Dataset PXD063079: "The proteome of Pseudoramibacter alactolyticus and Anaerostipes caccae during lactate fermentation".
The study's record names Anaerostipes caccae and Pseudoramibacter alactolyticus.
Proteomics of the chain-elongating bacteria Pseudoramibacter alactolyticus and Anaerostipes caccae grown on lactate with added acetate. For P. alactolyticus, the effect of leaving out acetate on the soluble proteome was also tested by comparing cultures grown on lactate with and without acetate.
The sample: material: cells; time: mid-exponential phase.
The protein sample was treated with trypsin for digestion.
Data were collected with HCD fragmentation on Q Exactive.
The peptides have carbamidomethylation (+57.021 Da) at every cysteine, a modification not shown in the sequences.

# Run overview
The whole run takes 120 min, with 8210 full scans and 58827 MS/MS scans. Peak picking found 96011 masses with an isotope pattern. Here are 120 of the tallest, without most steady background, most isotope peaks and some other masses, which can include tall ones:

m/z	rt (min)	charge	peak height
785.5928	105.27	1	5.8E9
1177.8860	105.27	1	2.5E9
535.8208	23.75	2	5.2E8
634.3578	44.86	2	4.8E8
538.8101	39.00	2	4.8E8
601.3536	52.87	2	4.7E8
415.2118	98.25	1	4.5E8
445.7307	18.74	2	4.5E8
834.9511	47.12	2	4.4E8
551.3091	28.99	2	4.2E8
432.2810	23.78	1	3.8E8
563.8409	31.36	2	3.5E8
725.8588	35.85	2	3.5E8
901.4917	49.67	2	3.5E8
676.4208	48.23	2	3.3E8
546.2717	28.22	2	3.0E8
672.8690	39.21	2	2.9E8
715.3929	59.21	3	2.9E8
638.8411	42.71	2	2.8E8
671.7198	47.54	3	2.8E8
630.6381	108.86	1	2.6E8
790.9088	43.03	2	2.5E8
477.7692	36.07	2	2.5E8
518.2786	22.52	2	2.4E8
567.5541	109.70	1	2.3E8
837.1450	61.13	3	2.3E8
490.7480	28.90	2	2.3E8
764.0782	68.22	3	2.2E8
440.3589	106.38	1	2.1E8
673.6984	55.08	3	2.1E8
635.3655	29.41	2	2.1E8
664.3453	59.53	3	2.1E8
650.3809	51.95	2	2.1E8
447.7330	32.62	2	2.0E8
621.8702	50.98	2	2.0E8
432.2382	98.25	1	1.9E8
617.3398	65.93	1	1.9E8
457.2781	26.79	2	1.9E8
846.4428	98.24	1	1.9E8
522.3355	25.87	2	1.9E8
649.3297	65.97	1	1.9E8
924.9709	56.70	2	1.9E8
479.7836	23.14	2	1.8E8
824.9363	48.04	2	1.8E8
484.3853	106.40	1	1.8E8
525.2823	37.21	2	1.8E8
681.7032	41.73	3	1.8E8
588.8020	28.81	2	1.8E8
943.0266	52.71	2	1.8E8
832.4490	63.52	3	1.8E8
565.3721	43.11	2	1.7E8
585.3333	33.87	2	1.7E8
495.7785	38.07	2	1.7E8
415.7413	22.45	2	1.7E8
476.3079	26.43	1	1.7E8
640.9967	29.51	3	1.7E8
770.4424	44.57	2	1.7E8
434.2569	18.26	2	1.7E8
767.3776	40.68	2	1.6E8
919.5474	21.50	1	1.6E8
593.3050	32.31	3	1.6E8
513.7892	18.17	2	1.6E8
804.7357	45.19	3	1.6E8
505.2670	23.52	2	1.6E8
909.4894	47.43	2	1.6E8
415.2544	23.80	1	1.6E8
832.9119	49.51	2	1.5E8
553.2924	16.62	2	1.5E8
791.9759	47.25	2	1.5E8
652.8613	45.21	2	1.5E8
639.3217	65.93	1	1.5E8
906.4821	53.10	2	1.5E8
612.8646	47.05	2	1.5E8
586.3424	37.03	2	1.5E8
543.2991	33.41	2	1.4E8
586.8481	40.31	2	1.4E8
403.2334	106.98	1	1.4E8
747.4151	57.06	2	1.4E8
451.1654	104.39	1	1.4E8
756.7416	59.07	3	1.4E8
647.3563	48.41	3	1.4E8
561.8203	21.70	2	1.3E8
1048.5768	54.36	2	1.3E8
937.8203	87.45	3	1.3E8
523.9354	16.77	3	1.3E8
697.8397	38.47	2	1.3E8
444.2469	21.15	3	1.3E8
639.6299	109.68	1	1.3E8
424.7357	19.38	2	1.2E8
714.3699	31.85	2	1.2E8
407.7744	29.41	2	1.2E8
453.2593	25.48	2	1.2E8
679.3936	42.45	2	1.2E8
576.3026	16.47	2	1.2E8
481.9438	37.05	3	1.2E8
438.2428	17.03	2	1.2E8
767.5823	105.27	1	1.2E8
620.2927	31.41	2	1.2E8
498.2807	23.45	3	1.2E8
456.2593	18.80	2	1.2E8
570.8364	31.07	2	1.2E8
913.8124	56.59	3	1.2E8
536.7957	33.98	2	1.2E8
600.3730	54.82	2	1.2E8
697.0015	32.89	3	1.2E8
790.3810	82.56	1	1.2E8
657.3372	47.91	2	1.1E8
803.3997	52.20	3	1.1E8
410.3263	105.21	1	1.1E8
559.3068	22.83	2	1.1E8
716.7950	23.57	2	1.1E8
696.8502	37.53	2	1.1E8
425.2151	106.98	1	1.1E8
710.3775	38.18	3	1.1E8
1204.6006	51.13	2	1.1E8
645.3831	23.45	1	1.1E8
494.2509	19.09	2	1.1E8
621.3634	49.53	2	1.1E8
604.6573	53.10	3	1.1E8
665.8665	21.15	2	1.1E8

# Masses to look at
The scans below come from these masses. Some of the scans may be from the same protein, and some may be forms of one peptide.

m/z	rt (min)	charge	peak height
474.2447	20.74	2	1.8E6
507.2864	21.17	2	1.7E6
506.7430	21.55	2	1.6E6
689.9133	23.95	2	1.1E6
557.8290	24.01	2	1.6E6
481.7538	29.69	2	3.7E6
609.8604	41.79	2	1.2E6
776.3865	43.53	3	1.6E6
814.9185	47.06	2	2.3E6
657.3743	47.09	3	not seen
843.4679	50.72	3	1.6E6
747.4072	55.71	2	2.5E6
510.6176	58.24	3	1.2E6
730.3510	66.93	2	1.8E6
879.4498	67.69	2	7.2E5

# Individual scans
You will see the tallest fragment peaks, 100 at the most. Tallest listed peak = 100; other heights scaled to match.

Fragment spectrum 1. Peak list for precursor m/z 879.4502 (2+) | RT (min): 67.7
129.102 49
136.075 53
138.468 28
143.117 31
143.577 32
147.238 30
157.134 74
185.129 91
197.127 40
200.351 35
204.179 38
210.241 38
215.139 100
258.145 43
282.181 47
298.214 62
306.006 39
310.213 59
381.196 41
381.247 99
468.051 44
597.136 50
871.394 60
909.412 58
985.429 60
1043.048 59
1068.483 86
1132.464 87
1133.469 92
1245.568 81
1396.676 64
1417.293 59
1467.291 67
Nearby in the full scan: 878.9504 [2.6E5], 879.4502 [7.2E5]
Annotation: [(381.247, "b4-H2O"), (1133.469, "y9+i"), (185.129, "b2"), (1132.464, "y9"), (157.134, "a2"), (298.214, "b3"), (985.429, "y8"), (136.075, "immonium Y"), (129.102, "y1-H2O"), (258.145, "y2-NH3")]
Plausible peptides:
- AILTLLM(+15.99)DMAETYQK as its M+1 isotope, probability 85%

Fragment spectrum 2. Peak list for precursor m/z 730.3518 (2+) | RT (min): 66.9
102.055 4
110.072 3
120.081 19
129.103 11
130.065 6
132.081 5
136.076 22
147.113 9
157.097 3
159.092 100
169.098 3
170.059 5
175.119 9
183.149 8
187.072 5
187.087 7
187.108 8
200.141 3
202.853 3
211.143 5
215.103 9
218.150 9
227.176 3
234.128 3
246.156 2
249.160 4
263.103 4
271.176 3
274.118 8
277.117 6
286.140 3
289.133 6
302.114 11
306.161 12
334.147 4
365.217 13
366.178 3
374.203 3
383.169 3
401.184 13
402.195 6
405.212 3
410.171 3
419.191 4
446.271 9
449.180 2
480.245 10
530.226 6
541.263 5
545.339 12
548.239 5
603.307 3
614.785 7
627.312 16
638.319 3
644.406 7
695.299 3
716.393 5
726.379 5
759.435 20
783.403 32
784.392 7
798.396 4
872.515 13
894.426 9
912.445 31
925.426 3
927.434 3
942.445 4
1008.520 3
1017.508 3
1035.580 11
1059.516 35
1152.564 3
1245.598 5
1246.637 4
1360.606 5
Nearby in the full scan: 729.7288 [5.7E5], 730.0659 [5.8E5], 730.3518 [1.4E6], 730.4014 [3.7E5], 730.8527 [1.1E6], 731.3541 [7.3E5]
Annotation: [(159.092, "immonium W"), (1059.516, "y9"), (783.403, "y7"), (912.445, "y8"), (120.081, "immonium F"), (627.312, "y5"), (365.217, "y3"), (401.184, "b3"), (302.114, "internal-DW"), (129.103, "y1-H2O"), (480.245, "y4"), (147.113, "y1"), (894.426, "y8-H2O"), (218.150, "y2"), (215.103, "b2"), (187.108, "a2"), (274.118, "internal-DW-CO"), (614.785, "y10-NH3²⁺"), (277.117, "internal-FE"), (1245.598, "y10"), (1360.606, "y11"), (187.072, "internal-EG"), (726.379, "y6"), (102.055, "immonium E"), (419.191, "internal-GVFD"), (263.103, "internal-FD"), (383.169, "b3-H2O"), (410.171, "internal-FDF"), (157.097, "internal-GV"), (200.141, "y2-H2O"), (286.140, "internal-EGV"), (449.180, "internal-DWF")]
Plausible peptides:
- VDWFEGVFDFAK, probability 99%

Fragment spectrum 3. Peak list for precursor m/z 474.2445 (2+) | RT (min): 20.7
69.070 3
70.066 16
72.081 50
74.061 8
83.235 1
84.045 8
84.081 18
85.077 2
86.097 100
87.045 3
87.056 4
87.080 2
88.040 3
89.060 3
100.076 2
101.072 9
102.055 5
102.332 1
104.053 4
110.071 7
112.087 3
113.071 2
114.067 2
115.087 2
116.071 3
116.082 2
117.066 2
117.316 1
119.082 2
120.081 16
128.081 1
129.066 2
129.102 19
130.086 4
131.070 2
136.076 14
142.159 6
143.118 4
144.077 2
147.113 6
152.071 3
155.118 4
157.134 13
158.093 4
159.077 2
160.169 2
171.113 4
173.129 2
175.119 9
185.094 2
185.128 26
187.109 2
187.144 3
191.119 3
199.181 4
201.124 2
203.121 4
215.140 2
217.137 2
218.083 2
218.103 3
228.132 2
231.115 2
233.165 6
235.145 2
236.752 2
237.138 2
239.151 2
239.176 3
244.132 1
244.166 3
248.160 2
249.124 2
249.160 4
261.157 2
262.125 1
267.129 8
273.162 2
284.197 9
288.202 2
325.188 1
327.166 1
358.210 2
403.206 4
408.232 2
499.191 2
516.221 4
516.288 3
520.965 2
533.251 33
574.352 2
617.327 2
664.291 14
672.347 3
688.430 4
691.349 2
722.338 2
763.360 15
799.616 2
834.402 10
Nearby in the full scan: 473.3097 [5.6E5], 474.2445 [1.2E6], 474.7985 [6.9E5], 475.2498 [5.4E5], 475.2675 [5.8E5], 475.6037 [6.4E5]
Annotation: [(86.097, "immonium L/I"), (72.081, "immonium V"), (533.251, "y4"), (185.128, "b2"), (70.066, "immonium P"), (763.360, "y6"), (664.291, "y5"), (157.134, "a2"), (834.402, "y7"), (175.119, "y1"), (284.197, "b3"), (74.061, "immonium T"), (267.129, "y4²⁺"), (203.121, "internal-VM-CO"), (158.093, "y1-NH3"), (104.053, "immonium M"), (171.113, "internal-AV"), (143.118, "internal-AV-CO"), (516.221, "y4-NH3"), (112.087, "immonium R-NH3"), (231.115, "internal-VM")]
Plausible peptides:
- IAVMPTCR, probability 98%

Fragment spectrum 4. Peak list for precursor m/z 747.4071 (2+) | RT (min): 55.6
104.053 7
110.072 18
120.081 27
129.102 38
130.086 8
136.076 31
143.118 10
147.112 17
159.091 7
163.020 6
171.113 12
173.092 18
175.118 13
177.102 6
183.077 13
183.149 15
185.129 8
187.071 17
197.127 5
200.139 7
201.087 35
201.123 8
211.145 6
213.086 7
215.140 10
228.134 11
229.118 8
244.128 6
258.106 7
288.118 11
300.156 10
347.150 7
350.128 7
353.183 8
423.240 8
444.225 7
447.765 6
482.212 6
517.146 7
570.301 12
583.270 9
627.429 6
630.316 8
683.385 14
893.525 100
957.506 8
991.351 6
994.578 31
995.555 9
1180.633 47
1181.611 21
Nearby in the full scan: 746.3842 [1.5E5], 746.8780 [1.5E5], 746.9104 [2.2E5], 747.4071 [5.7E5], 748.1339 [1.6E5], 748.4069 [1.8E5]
Annotation: [(893.525, "y7"), (1180.633, "y10"), (201.087, "b2"), (994.578, "y8"), (120.081, "immonium F"), (173.092, "a2"), (187.071, "internal-GE"), (183.149, "internal-PI-CO"), (683.385, "y5"), (183.077, "b2-H2O"), (175.118, "y1"), (570.301, "y4"), (171.113, "internal-LG"), (288.118, "internal-GET"), (300.156, "internal-LGE"), (143.118, "internal-LG-CO"), (583.270, "b6-H2O"), (185.129, "internal-AL"), (353.183, "b4-H2O"), (423.240, "y3"), (211.145, "internal-PI")]
Plausible peptides:
- EALGETPILFTFR, probability 99%

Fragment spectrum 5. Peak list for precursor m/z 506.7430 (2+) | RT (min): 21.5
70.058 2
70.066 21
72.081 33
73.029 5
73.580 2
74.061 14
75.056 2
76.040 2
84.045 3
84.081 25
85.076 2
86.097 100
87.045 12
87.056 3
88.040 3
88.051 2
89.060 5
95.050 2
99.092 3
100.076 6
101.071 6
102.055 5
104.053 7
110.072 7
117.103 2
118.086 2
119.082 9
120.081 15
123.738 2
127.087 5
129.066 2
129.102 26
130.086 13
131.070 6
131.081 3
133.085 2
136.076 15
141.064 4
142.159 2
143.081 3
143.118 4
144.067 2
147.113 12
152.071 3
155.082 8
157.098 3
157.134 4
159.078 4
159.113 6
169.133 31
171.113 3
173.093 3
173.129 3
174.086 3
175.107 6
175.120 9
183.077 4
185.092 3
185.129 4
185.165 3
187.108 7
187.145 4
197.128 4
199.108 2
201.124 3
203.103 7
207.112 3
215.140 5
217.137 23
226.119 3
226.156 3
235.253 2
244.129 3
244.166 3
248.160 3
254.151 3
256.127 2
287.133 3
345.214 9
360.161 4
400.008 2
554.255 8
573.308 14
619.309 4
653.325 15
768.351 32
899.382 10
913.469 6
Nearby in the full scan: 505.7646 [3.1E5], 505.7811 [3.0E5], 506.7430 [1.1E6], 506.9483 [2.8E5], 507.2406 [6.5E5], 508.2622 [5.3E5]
Annotation: [(86.097, "immonium L/I"), (72.081, "immonium V"), (768.351, "y6"), (217.137, "a2"), (653.325, "y5"), (136.076, "immonium Y"), (899.382, "y7"), (175.120, "y1"), (554.255, "y4"), (104.053, "immonium M"), (102.055, "immonium E"), (360.161, "b3"), (88.040, "immonium D"), (84.045, "immonium E-H2O"), (287.133, "y2-NH3")]
Plausible peptides:
- IMDVSYER, probability 98%

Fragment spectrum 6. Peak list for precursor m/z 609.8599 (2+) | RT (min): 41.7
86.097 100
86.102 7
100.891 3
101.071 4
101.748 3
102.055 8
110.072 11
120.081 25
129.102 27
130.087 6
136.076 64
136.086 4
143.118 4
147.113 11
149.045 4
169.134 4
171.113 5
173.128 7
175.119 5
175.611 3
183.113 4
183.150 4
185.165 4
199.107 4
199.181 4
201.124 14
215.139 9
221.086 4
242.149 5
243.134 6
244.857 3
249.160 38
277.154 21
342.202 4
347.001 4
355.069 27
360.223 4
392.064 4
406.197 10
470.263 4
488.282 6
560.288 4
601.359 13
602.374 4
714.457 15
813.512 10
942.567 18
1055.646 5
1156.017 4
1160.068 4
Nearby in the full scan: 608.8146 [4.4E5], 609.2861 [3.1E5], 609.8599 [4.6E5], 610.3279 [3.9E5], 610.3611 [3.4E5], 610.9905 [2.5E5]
Annotation: [(86.097, "immonium L/I"), (136.076, "immonium Y"), (249.160, "a2"), (129.102, "y1-H2O"), (277.154, "b2"), (942.567, "y8"), (714.457, "y6"), (601.359, "y5"), (147.113, "y1"), (813.512, "y7"), (406.197, "b3"), (215.139, "internal-LE-CO"), (102.055, "immonium E"), (130.087, "y1-NH3"), (488.282, "y4"), (243.134, "internal-LE"), (1055.646, "y9"), (242.149, "internal-LQ"), (360.223, "y3"), (101.071, "immonium Q"), (342.202, "internal-LEV")]
Plausible peptides:
- YLEVILQNVK, probability 99%

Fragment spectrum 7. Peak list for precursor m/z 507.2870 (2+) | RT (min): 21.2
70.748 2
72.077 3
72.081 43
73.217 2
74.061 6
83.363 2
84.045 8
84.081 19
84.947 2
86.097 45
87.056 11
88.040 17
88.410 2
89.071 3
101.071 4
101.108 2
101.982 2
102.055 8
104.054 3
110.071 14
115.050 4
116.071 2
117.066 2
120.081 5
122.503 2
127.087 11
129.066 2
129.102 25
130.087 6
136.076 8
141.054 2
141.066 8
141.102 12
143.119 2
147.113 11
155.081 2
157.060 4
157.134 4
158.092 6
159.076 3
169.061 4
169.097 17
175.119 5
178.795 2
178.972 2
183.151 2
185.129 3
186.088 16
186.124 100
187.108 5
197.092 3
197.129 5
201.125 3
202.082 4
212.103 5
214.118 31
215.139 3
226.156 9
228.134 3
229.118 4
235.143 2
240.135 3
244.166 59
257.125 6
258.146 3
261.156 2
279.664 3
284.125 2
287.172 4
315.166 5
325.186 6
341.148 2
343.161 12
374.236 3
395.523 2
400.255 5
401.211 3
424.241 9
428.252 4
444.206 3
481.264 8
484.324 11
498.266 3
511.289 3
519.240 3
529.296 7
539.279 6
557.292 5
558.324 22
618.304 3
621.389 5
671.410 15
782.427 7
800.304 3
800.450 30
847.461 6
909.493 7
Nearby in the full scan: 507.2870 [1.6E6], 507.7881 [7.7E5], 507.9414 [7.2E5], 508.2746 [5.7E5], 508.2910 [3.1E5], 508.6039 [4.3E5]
Annotation: [(186.124, "a2"), (244.166, "y2"), (86.097, "immonium L/I"), (72.081, "immonium V"), (214.118, "b2"), (800.450, "y8"), (129.102, "y1-H2O"), (558.324, "y6"), (84.081, "immonium K-NH3"), (671.410, "y7"), (343.161, "b3"), (87.056, "a1"), (147.113, "y1"), (226.156, "y2-H2O"), (102.055, "immonium E"), (84.045, "immonium E-H2O"), (141.066, "internal-GT-H2O"), (74.061, "immonium T"), (130.087, "y1-NH3"), (315.166, "a3"), (400.255, "y4"), (197.129, "internal-VP"), (229.118, "internal-VE"), (197.092, "b2-NH3"), (201.125, "internal-VE-CO"), (240.135, "internal-TGV-H2O"), (258.146, "internal-TGV"), (279.664, "y6²⁺"), (159.076, "internal-GT"), (101.108, "immonium K")]
Plausible peptides:
- NVEIGTGVPK, probability 99%

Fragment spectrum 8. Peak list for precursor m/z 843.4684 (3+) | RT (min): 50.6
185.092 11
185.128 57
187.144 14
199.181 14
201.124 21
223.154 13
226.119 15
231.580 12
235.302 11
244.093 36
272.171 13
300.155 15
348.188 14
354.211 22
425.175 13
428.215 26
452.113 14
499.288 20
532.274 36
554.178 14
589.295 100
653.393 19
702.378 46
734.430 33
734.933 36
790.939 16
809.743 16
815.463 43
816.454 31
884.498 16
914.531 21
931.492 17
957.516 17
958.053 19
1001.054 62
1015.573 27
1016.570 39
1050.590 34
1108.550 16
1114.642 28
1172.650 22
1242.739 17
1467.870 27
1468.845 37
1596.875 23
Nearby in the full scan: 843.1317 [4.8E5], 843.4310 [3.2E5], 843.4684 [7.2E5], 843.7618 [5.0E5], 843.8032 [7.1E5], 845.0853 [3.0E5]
Annotation: [(589.295, "y7"), (1001.054, "y20²⁺"), (185.128, "b2"), (702.378, "y8"), (815.463, "y9"), (1016.570, "y11+i"), (532.274, "y6"), (734.933, "y15²⁺+i"), (244.093, "internal-DQ"), (1050.590, "y21²⁺"), (734.430, "y15²⁺"), (1114.642, "y12"), (1015.573, "y11"), (428.215, "b4"), (354.211, "internal-PQK"), (201.124, "internal-VT"), (914.531, "y10"), (499.288, "y11-H2O²⁺"), (1242.739, "y13"), (931.492, "b9"), (300.155, "b3"), (226.119, "internal-PQ"), (348.188, "y4"), (185.092, "internal-PS")]
Plausible peptides:
- ALDQVSFGIEPQKVTVILGPSGSGK as its M+1 isotope, probability 99%

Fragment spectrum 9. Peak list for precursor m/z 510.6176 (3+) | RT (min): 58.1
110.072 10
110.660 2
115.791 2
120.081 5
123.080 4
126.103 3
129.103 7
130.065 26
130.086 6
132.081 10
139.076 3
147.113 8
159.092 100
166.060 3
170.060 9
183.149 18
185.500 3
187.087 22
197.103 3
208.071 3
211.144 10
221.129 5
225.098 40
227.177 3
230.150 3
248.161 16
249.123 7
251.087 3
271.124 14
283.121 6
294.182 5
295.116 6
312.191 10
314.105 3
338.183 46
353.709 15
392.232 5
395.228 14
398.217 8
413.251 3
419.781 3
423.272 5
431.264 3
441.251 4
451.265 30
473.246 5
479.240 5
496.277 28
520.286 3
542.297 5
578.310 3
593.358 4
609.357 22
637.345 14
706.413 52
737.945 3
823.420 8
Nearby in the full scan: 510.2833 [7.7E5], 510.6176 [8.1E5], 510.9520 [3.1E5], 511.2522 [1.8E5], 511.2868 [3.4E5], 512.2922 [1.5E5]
Annotation: [(159.092, "immonium W"), (706.413, "y6"), (338.183, "b3"), (225.098, "b2"), (451.265, "b4"), (496.277, "y4"), (609.357, "y5"), (183.149, "internal-PI-CO"), (248.161, "y2"), (353.709, "y6²⁺"), (637.345, "b5"), (395.228, "y3"), (211.144, "internal-PI"), (312.191, "internal-PIT"), (110.072, "immonium H"), (147.113, "y1"), (823.420, "b6"), (249.123, "internal-TF"), (129.103, "y1-H2O"), (130.086, "y1-NH3"), (294.182, "internal-PIT-H2O"), (221.129, "internal-TF-CO"), (120.081, "immonium F"), (423.272, "a4"), (227.177, "internal-LL"), (197.103, "a2"), (230.150, "y2-H2O"), (413.251, "internal-LLW")]
Plausible peptides:
- SHLLWWPITFTK as its M+1 isotope, probability 99%

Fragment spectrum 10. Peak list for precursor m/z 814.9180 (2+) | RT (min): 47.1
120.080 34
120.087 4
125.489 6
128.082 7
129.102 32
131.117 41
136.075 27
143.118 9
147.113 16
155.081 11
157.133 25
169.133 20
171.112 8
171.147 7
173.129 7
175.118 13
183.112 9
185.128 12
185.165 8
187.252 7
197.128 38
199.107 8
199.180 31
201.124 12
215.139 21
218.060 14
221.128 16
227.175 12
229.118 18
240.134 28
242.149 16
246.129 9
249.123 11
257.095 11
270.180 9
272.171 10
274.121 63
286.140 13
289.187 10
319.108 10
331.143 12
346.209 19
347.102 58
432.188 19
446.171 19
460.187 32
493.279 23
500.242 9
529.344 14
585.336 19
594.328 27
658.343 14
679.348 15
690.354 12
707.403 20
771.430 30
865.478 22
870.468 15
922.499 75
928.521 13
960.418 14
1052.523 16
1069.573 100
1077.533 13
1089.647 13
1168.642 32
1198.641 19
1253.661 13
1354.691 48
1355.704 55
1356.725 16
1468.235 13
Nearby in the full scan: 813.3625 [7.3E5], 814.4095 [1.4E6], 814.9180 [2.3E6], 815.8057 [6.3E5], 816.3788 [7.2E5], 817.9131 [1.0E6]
Annotation: [(1069.573, "y11"), (922.499, "y10"), (274.121, "b2"), (347.102, "internal-CGE"), (1355.704, "y14+i"), (1354.691, "y14"), (120.080, "immonium F"), (460.187, "b4"), (129.102, "y1-H2O"), (1168.642, "y12"), (594.328, "y6"), (493.279, "y5"), (865.478, "y9"), (707.403, "y7"), (432.188, "a4"), (346.209, "y4"), (446.171, "internal-CGEV"), (147.113, "y1"), (1052.523, "y11-NH3"), (286.140, "internal-GEV"), (201.124, "y2-NH3"), (331.143, "b3"), (289.187, "y3"), (246.129, "a2")]
Plausible peptides:
- LCGEVFGSALTFGAAK as its M+1 isotope, probability 99%

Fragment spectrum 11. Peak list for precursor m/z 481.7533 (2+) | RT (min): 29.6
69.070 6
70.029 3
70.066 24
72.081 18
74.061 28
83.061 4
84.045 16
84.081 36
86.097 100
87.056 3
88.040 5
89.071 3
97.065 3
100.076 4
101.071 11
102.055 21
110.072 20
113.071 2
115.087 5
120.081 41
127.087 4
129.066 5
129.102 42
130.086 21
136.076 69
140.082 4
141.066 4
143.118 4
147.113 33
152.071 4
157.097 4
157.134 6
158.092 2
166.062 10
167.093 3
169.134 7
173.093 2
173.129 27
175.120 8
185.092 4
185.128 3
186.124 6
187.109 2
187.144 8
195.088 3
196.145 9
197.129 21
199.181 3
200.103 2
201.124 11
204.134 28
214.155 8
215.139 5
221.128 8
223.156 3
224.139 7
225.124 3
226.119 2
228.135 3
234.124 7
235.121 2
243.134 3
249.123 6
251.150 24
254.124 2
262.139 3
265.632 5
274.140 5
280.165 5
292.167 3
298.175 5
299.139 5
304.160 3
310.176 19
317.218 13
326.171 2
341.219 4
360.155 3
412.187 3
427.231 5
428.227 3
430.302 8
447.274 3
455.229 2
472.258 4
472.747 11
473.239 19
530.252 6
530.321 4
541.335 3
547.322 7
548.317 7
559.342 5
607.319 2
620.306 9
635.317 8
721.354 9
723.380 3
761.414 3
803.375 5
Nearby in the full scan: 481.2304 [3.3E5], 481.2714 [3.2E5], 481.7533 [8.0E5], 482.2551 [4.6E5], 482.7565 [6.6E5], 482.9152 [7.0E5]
Annotation: [(86.097, "immonium L/I"), (136.076, "immonium Y"), (129.102, "y1-H2O"), (120.081, "immonium F"), (84.081, "immonium K-NH3"), (147.113, "y1"), (74.061, "immonium T"), (130.086, "y1-NH3"), (310.176, "y2"), (473.239, "y3"), (84.045, "immonium Q-NH3"), (101.071, "a1"), (472.747, "precursor-H2O²⁺"), (721.354, "y5"), (620.306, "y4"), (635.317, "b5-H2O"), (214.155, "a2"), (224.139, "b2-H2O"), (472.258, "b4-H2O"), (225.124, "b2-NH3"), (412.187, "internal-TFY"), (292.167, "y2-H2O"), (326.171, "b3-NH3"), (455.229, "y3-H2O")]
Plausible peptides:
- QLTFYYK, probability 99%

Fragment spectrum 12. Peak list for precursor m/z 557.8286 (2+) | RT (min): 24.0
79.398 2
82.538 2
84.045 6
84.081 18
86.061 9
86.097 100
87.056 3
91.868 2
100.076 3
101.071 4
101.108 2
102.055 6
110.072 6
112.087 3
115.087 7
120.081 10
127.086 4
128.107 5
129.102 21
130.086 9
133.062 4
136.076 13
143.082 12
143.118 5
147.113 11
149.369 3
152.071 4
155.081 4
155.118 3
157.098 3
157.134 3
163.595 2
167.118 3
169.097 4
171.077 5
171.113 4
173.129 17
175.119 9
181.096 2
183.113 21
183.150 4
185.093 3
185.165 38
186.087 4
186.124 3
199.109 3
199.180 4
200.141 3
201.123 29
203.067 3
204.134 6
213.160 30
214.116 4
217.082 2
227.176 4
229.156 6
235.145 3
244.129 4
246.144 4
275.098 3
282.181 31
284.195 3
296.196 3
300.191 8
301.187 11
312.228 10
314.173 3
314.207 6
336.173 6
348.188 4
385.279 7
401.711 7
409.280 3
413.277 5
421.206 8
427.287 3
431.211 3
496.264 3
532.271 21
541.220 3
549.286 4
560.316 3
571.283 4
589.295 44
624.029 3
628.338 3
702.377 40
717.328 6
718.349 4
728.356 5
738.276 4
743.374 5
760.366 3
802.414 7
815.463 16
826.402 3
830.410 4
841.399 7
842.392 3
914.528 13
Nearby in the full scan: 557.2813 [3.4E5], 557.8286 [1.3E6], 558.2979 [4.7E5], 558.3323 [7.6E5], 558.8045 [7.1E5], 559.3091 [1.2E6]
Annotation: [(86.097, "immonium L/I"), (589.295, "y7"), (702.377, "y8"), (185.165, "internal-VI-CO"), (282.181, "b3-H2O"), (213.160, "internal-VI"), (201.123, "b2"), (532.271, "y6"), (129.102, "y1-H2O"), (183.113, "b2-H2O"), (84.081, "immonium K-NH3"), (173.129, "a2"), (815.463, "y9"), (914.528, "y10"), (147.113, "y1"), (130.086, "y1-NH3"), (300.191, "b3"), (385.279, "a4"), (314.207, "internal-TVI"), (204.134, "y2"), (413.277, "b4"), (143.118, "internal-LG-CO"), (227.176, "internal-IL"), (571.283, "y7-H2O"), (171.113, "internal-LG"), (155.081, "internal-GP"), (199.180, "internal-IL-CO"), (127.086, "internal-GP-CO"), (348.188, "y4"), (157.098, "internal-PS-CO"), (296.196, "internal-TVI-H2O"), (186.124, "y2-H2O"), (284.195, "internal-ILG"), (185.093, "internal-PS"), (101.108, "immonium K")]
Plausible peptides:
- VTVILGPSGSGK, probability 99%

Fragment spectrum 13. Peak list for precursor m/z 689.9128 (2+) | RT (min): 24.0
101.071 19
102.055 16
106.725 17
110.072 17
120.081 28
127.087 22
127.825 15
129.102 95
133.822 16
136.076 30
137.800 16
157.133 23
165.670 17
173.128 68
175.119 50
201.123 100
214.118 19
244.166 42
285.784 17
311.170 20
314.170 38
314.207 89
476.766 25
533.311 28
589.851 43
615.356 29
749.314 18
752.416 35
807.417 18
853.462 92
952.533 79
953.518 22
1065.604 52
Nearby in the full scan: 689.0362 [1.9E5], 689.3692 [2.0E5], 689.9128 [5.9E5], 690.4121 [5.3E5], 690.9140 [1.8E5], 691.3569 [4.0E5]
Annotation: [(201.123, "b2"), (853.462, "y8"), (314.207, "b3"), (952.533, "y9"), (173.128, "a2"), (175.119, "y1"), (589.851, "y11²⁺"), (752.416, "y7"), (615.356, "y6"), (533.311, "y10²⁺"), (476.766, "y9²⁺"), (110.072, "immonium H")]
Plausible peptides:
- TVIIVTHNAAIAR, probability 99%

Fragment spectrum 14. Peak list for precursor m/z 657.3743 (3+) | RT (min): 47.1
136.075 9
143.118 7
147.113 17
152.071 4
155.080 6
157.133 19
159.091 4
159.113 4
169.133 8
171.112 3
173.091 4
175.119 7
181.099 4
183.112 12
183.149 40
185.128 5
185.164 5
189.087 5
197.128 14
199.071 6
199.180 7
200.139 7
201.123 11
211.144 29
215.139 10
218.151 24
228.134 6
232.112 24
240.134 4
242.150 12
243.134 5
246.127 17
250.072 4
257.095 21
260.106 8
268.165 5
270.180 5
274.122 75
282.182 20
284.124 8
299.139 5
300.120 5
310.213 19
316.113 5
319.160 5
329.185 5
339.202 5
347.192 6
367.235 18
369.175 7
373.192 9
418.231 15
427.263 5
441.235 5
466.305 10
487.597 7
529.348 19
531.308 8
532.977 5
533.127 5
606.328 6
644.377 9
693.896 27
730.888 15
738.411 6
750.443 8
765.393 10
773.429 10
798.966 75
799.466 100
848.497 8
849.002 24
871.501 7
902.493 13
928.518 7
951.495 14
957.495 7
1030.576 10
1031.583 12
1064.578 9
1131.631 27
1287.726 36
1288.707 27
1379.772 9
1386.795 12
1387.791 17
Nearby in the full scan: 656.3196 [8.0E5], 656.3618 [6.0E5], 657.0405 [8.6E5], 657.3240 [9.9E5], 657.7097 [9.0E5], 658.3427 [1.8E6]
Annotation: [(799.466, "y15²⁺+i"), (274.122, "b2"), (798.966, "y15²⁺"), (1287.726, "y12"), (1131.631, "y10"), (693.896, "y13²⁺"), (849.002, "y16²⁺+i"), (218.151, "y2"), (310.213, "internal-VPI"), (367.235, "internal-PIVG"), (1387.791, "y13+i"), (246.127, "a2"), (147.113, "y1"), (418.231, "y4"), (902.493, "y8"), (1031.583, "y9+i"), (1386.795, "y13"), (201.123, "y2-NH3"), (1030.576, "y9"), (466.305, "internal-PIVGV"), (773.429, "y7"), (373.192, "b3"), (848.497, "y16²⁺"), (750.443, "y14²⁺"), (531.308, "y5"), (928.518, "y17²⁺"), (200.139, "y2-H2O"), (347.192, "y3"), (532.977, "y15³⁺"), (270.180, "internal-IVG"), (329.185, "y3-H2O")]
Plausible peptides:
- ICVPIVGVTKEEIIAEAK as its M+1 isotope, probability 99%

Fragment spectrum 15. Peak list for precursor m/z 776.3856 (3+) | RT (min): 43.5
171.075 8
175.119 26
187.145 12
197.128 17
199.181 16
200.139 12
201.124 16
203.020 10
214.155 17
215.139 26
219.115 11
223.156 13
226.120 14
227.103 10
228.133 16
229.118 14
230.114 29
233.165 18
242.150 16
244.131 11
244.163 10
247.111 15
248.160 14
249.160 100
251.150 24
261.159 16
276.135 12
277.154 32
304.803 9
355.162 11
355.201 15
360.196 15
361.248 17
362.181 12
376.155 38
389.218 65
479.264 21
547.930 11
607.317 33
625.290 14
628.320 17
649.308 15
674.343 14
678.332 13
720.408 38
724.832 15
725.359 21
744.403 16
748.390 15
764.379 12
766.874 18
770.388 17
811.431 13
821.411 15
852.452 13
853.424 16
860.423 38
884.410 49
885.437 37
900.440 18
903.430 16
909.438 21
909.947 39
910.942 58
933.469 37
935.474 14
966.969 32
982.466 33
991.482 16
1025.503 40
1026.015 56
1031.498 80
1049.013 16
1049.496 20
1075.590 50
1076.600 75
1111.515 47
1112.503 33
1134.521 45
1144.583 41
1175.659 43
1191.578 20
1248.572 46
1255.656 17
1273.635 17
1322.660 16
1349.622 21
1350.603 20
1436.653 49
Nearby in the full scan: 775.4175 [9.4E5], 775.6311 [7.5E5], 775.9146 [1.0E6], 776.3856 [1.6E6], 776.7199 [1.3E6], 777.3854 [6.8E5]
Annotation: [(249.160, "a2"), (910.942, "y15²⁺"), (1436.653, "y11"), (1111.515, "y8"), (1248.572, "y9"), (1025.503, "y17²⁺"), (860.423, "y14²⁺"), (982.466, "y7"), (607.317, "b5"), (277.154, "b2"), (175.119, "y1"), (1349.622, "y10"), (770.388, "precursor-NH3³⁺"), (853.424, "y6"), (360.196, "b3-H2O")]
Plausible peptides:
- LYTQTGLLSTHEEECLLYR as its M+1 isotope, probability 99%

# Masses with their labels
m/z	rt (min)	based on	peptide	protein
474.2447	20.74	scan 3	IAVMPTCR	aroD
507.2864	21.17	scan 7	NVEIGTGVPK	aroD
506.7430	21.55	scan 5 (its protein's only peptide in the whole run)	IMDVSYER	YdbS-like PH domain-containing protein (B0MDQ8) (rests on one peptide)
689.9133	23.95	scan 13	TVIIVTHNAAIAR	ABC transporter, ATP-binding protein (E6MIV6)
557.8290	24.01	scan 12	VTVILGPSGSGK	ABC transporter, ATP-binding protein (E6MIV6)
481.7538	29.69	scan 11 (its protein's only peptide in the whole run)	QLTFYYK	Uncharacterized protein (B0M9G8) (rests on one peptide)
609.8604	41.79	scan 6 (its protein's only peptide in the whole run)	YLEVILQNVK	Histidinol-phosphatase (B0MGD5) (rests on one peptide)
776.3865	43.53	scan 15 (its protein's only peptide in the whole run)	LYTQTGLLSTHEEECLLYR as its M+1 isotope	YdbS-like PH domain-containing protein (B0MDQ8) (rests on one peptide)
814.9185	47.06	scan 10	LCGEVFGSALTFGAAK as its M+1 isotope	aroD
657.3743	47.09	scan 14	ICVPIVGVTKEEIIAEAK as its M+1 isotope	aroD
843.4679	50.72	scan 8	ALDQVSFGIEPQKVTVILGPSGSGK as its M+1 isotope	ABC transporter, ATP-binding protein (E6MIV6)
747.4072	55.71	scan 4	EALGETPILFTFR	aroD
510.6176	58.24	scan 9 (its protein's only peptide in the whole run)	SHLLWWPITFTK as its M+1 isotope	YdbS-like PH domain-containing protein (B0MDQ8) (rests on one peptide)
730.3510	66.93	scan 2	VDWFEGVFDFAK	aroD
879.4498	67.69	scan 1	AILTLLM(+15.99)DMAETYQK as its M+1 isotope	ABC transporter, ATP-binding protein (E6MIV6)

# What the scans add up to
- Scans 1, 8, 12 and 13: 4 peptides of ABC transporter, ATP-binding protein (HMP0721_1941, E6MIV6, Pseudoramibacter alactolyticus). These scans cover residues 22-46 and 176-203 of its 233 residues.
- Scans 2, 3, 4, 7, 10 and 14: 6 peptides of 3-dehydroquinate dehydratase (aroD, B0MDV6, Anaerostipes caccae). These scans cover residues 8-35, 49-60, 70-82, 171-178 and 214-229 of its 255 residues.
- Scans 5, 9 and 15: 3 peptides of YdbS-like PH domain-containing protein (ANACAC_01701, B0MDQ8, Anaerostipes caccae). These scans cover residues 13-24 and 32-58 of its 131 residues.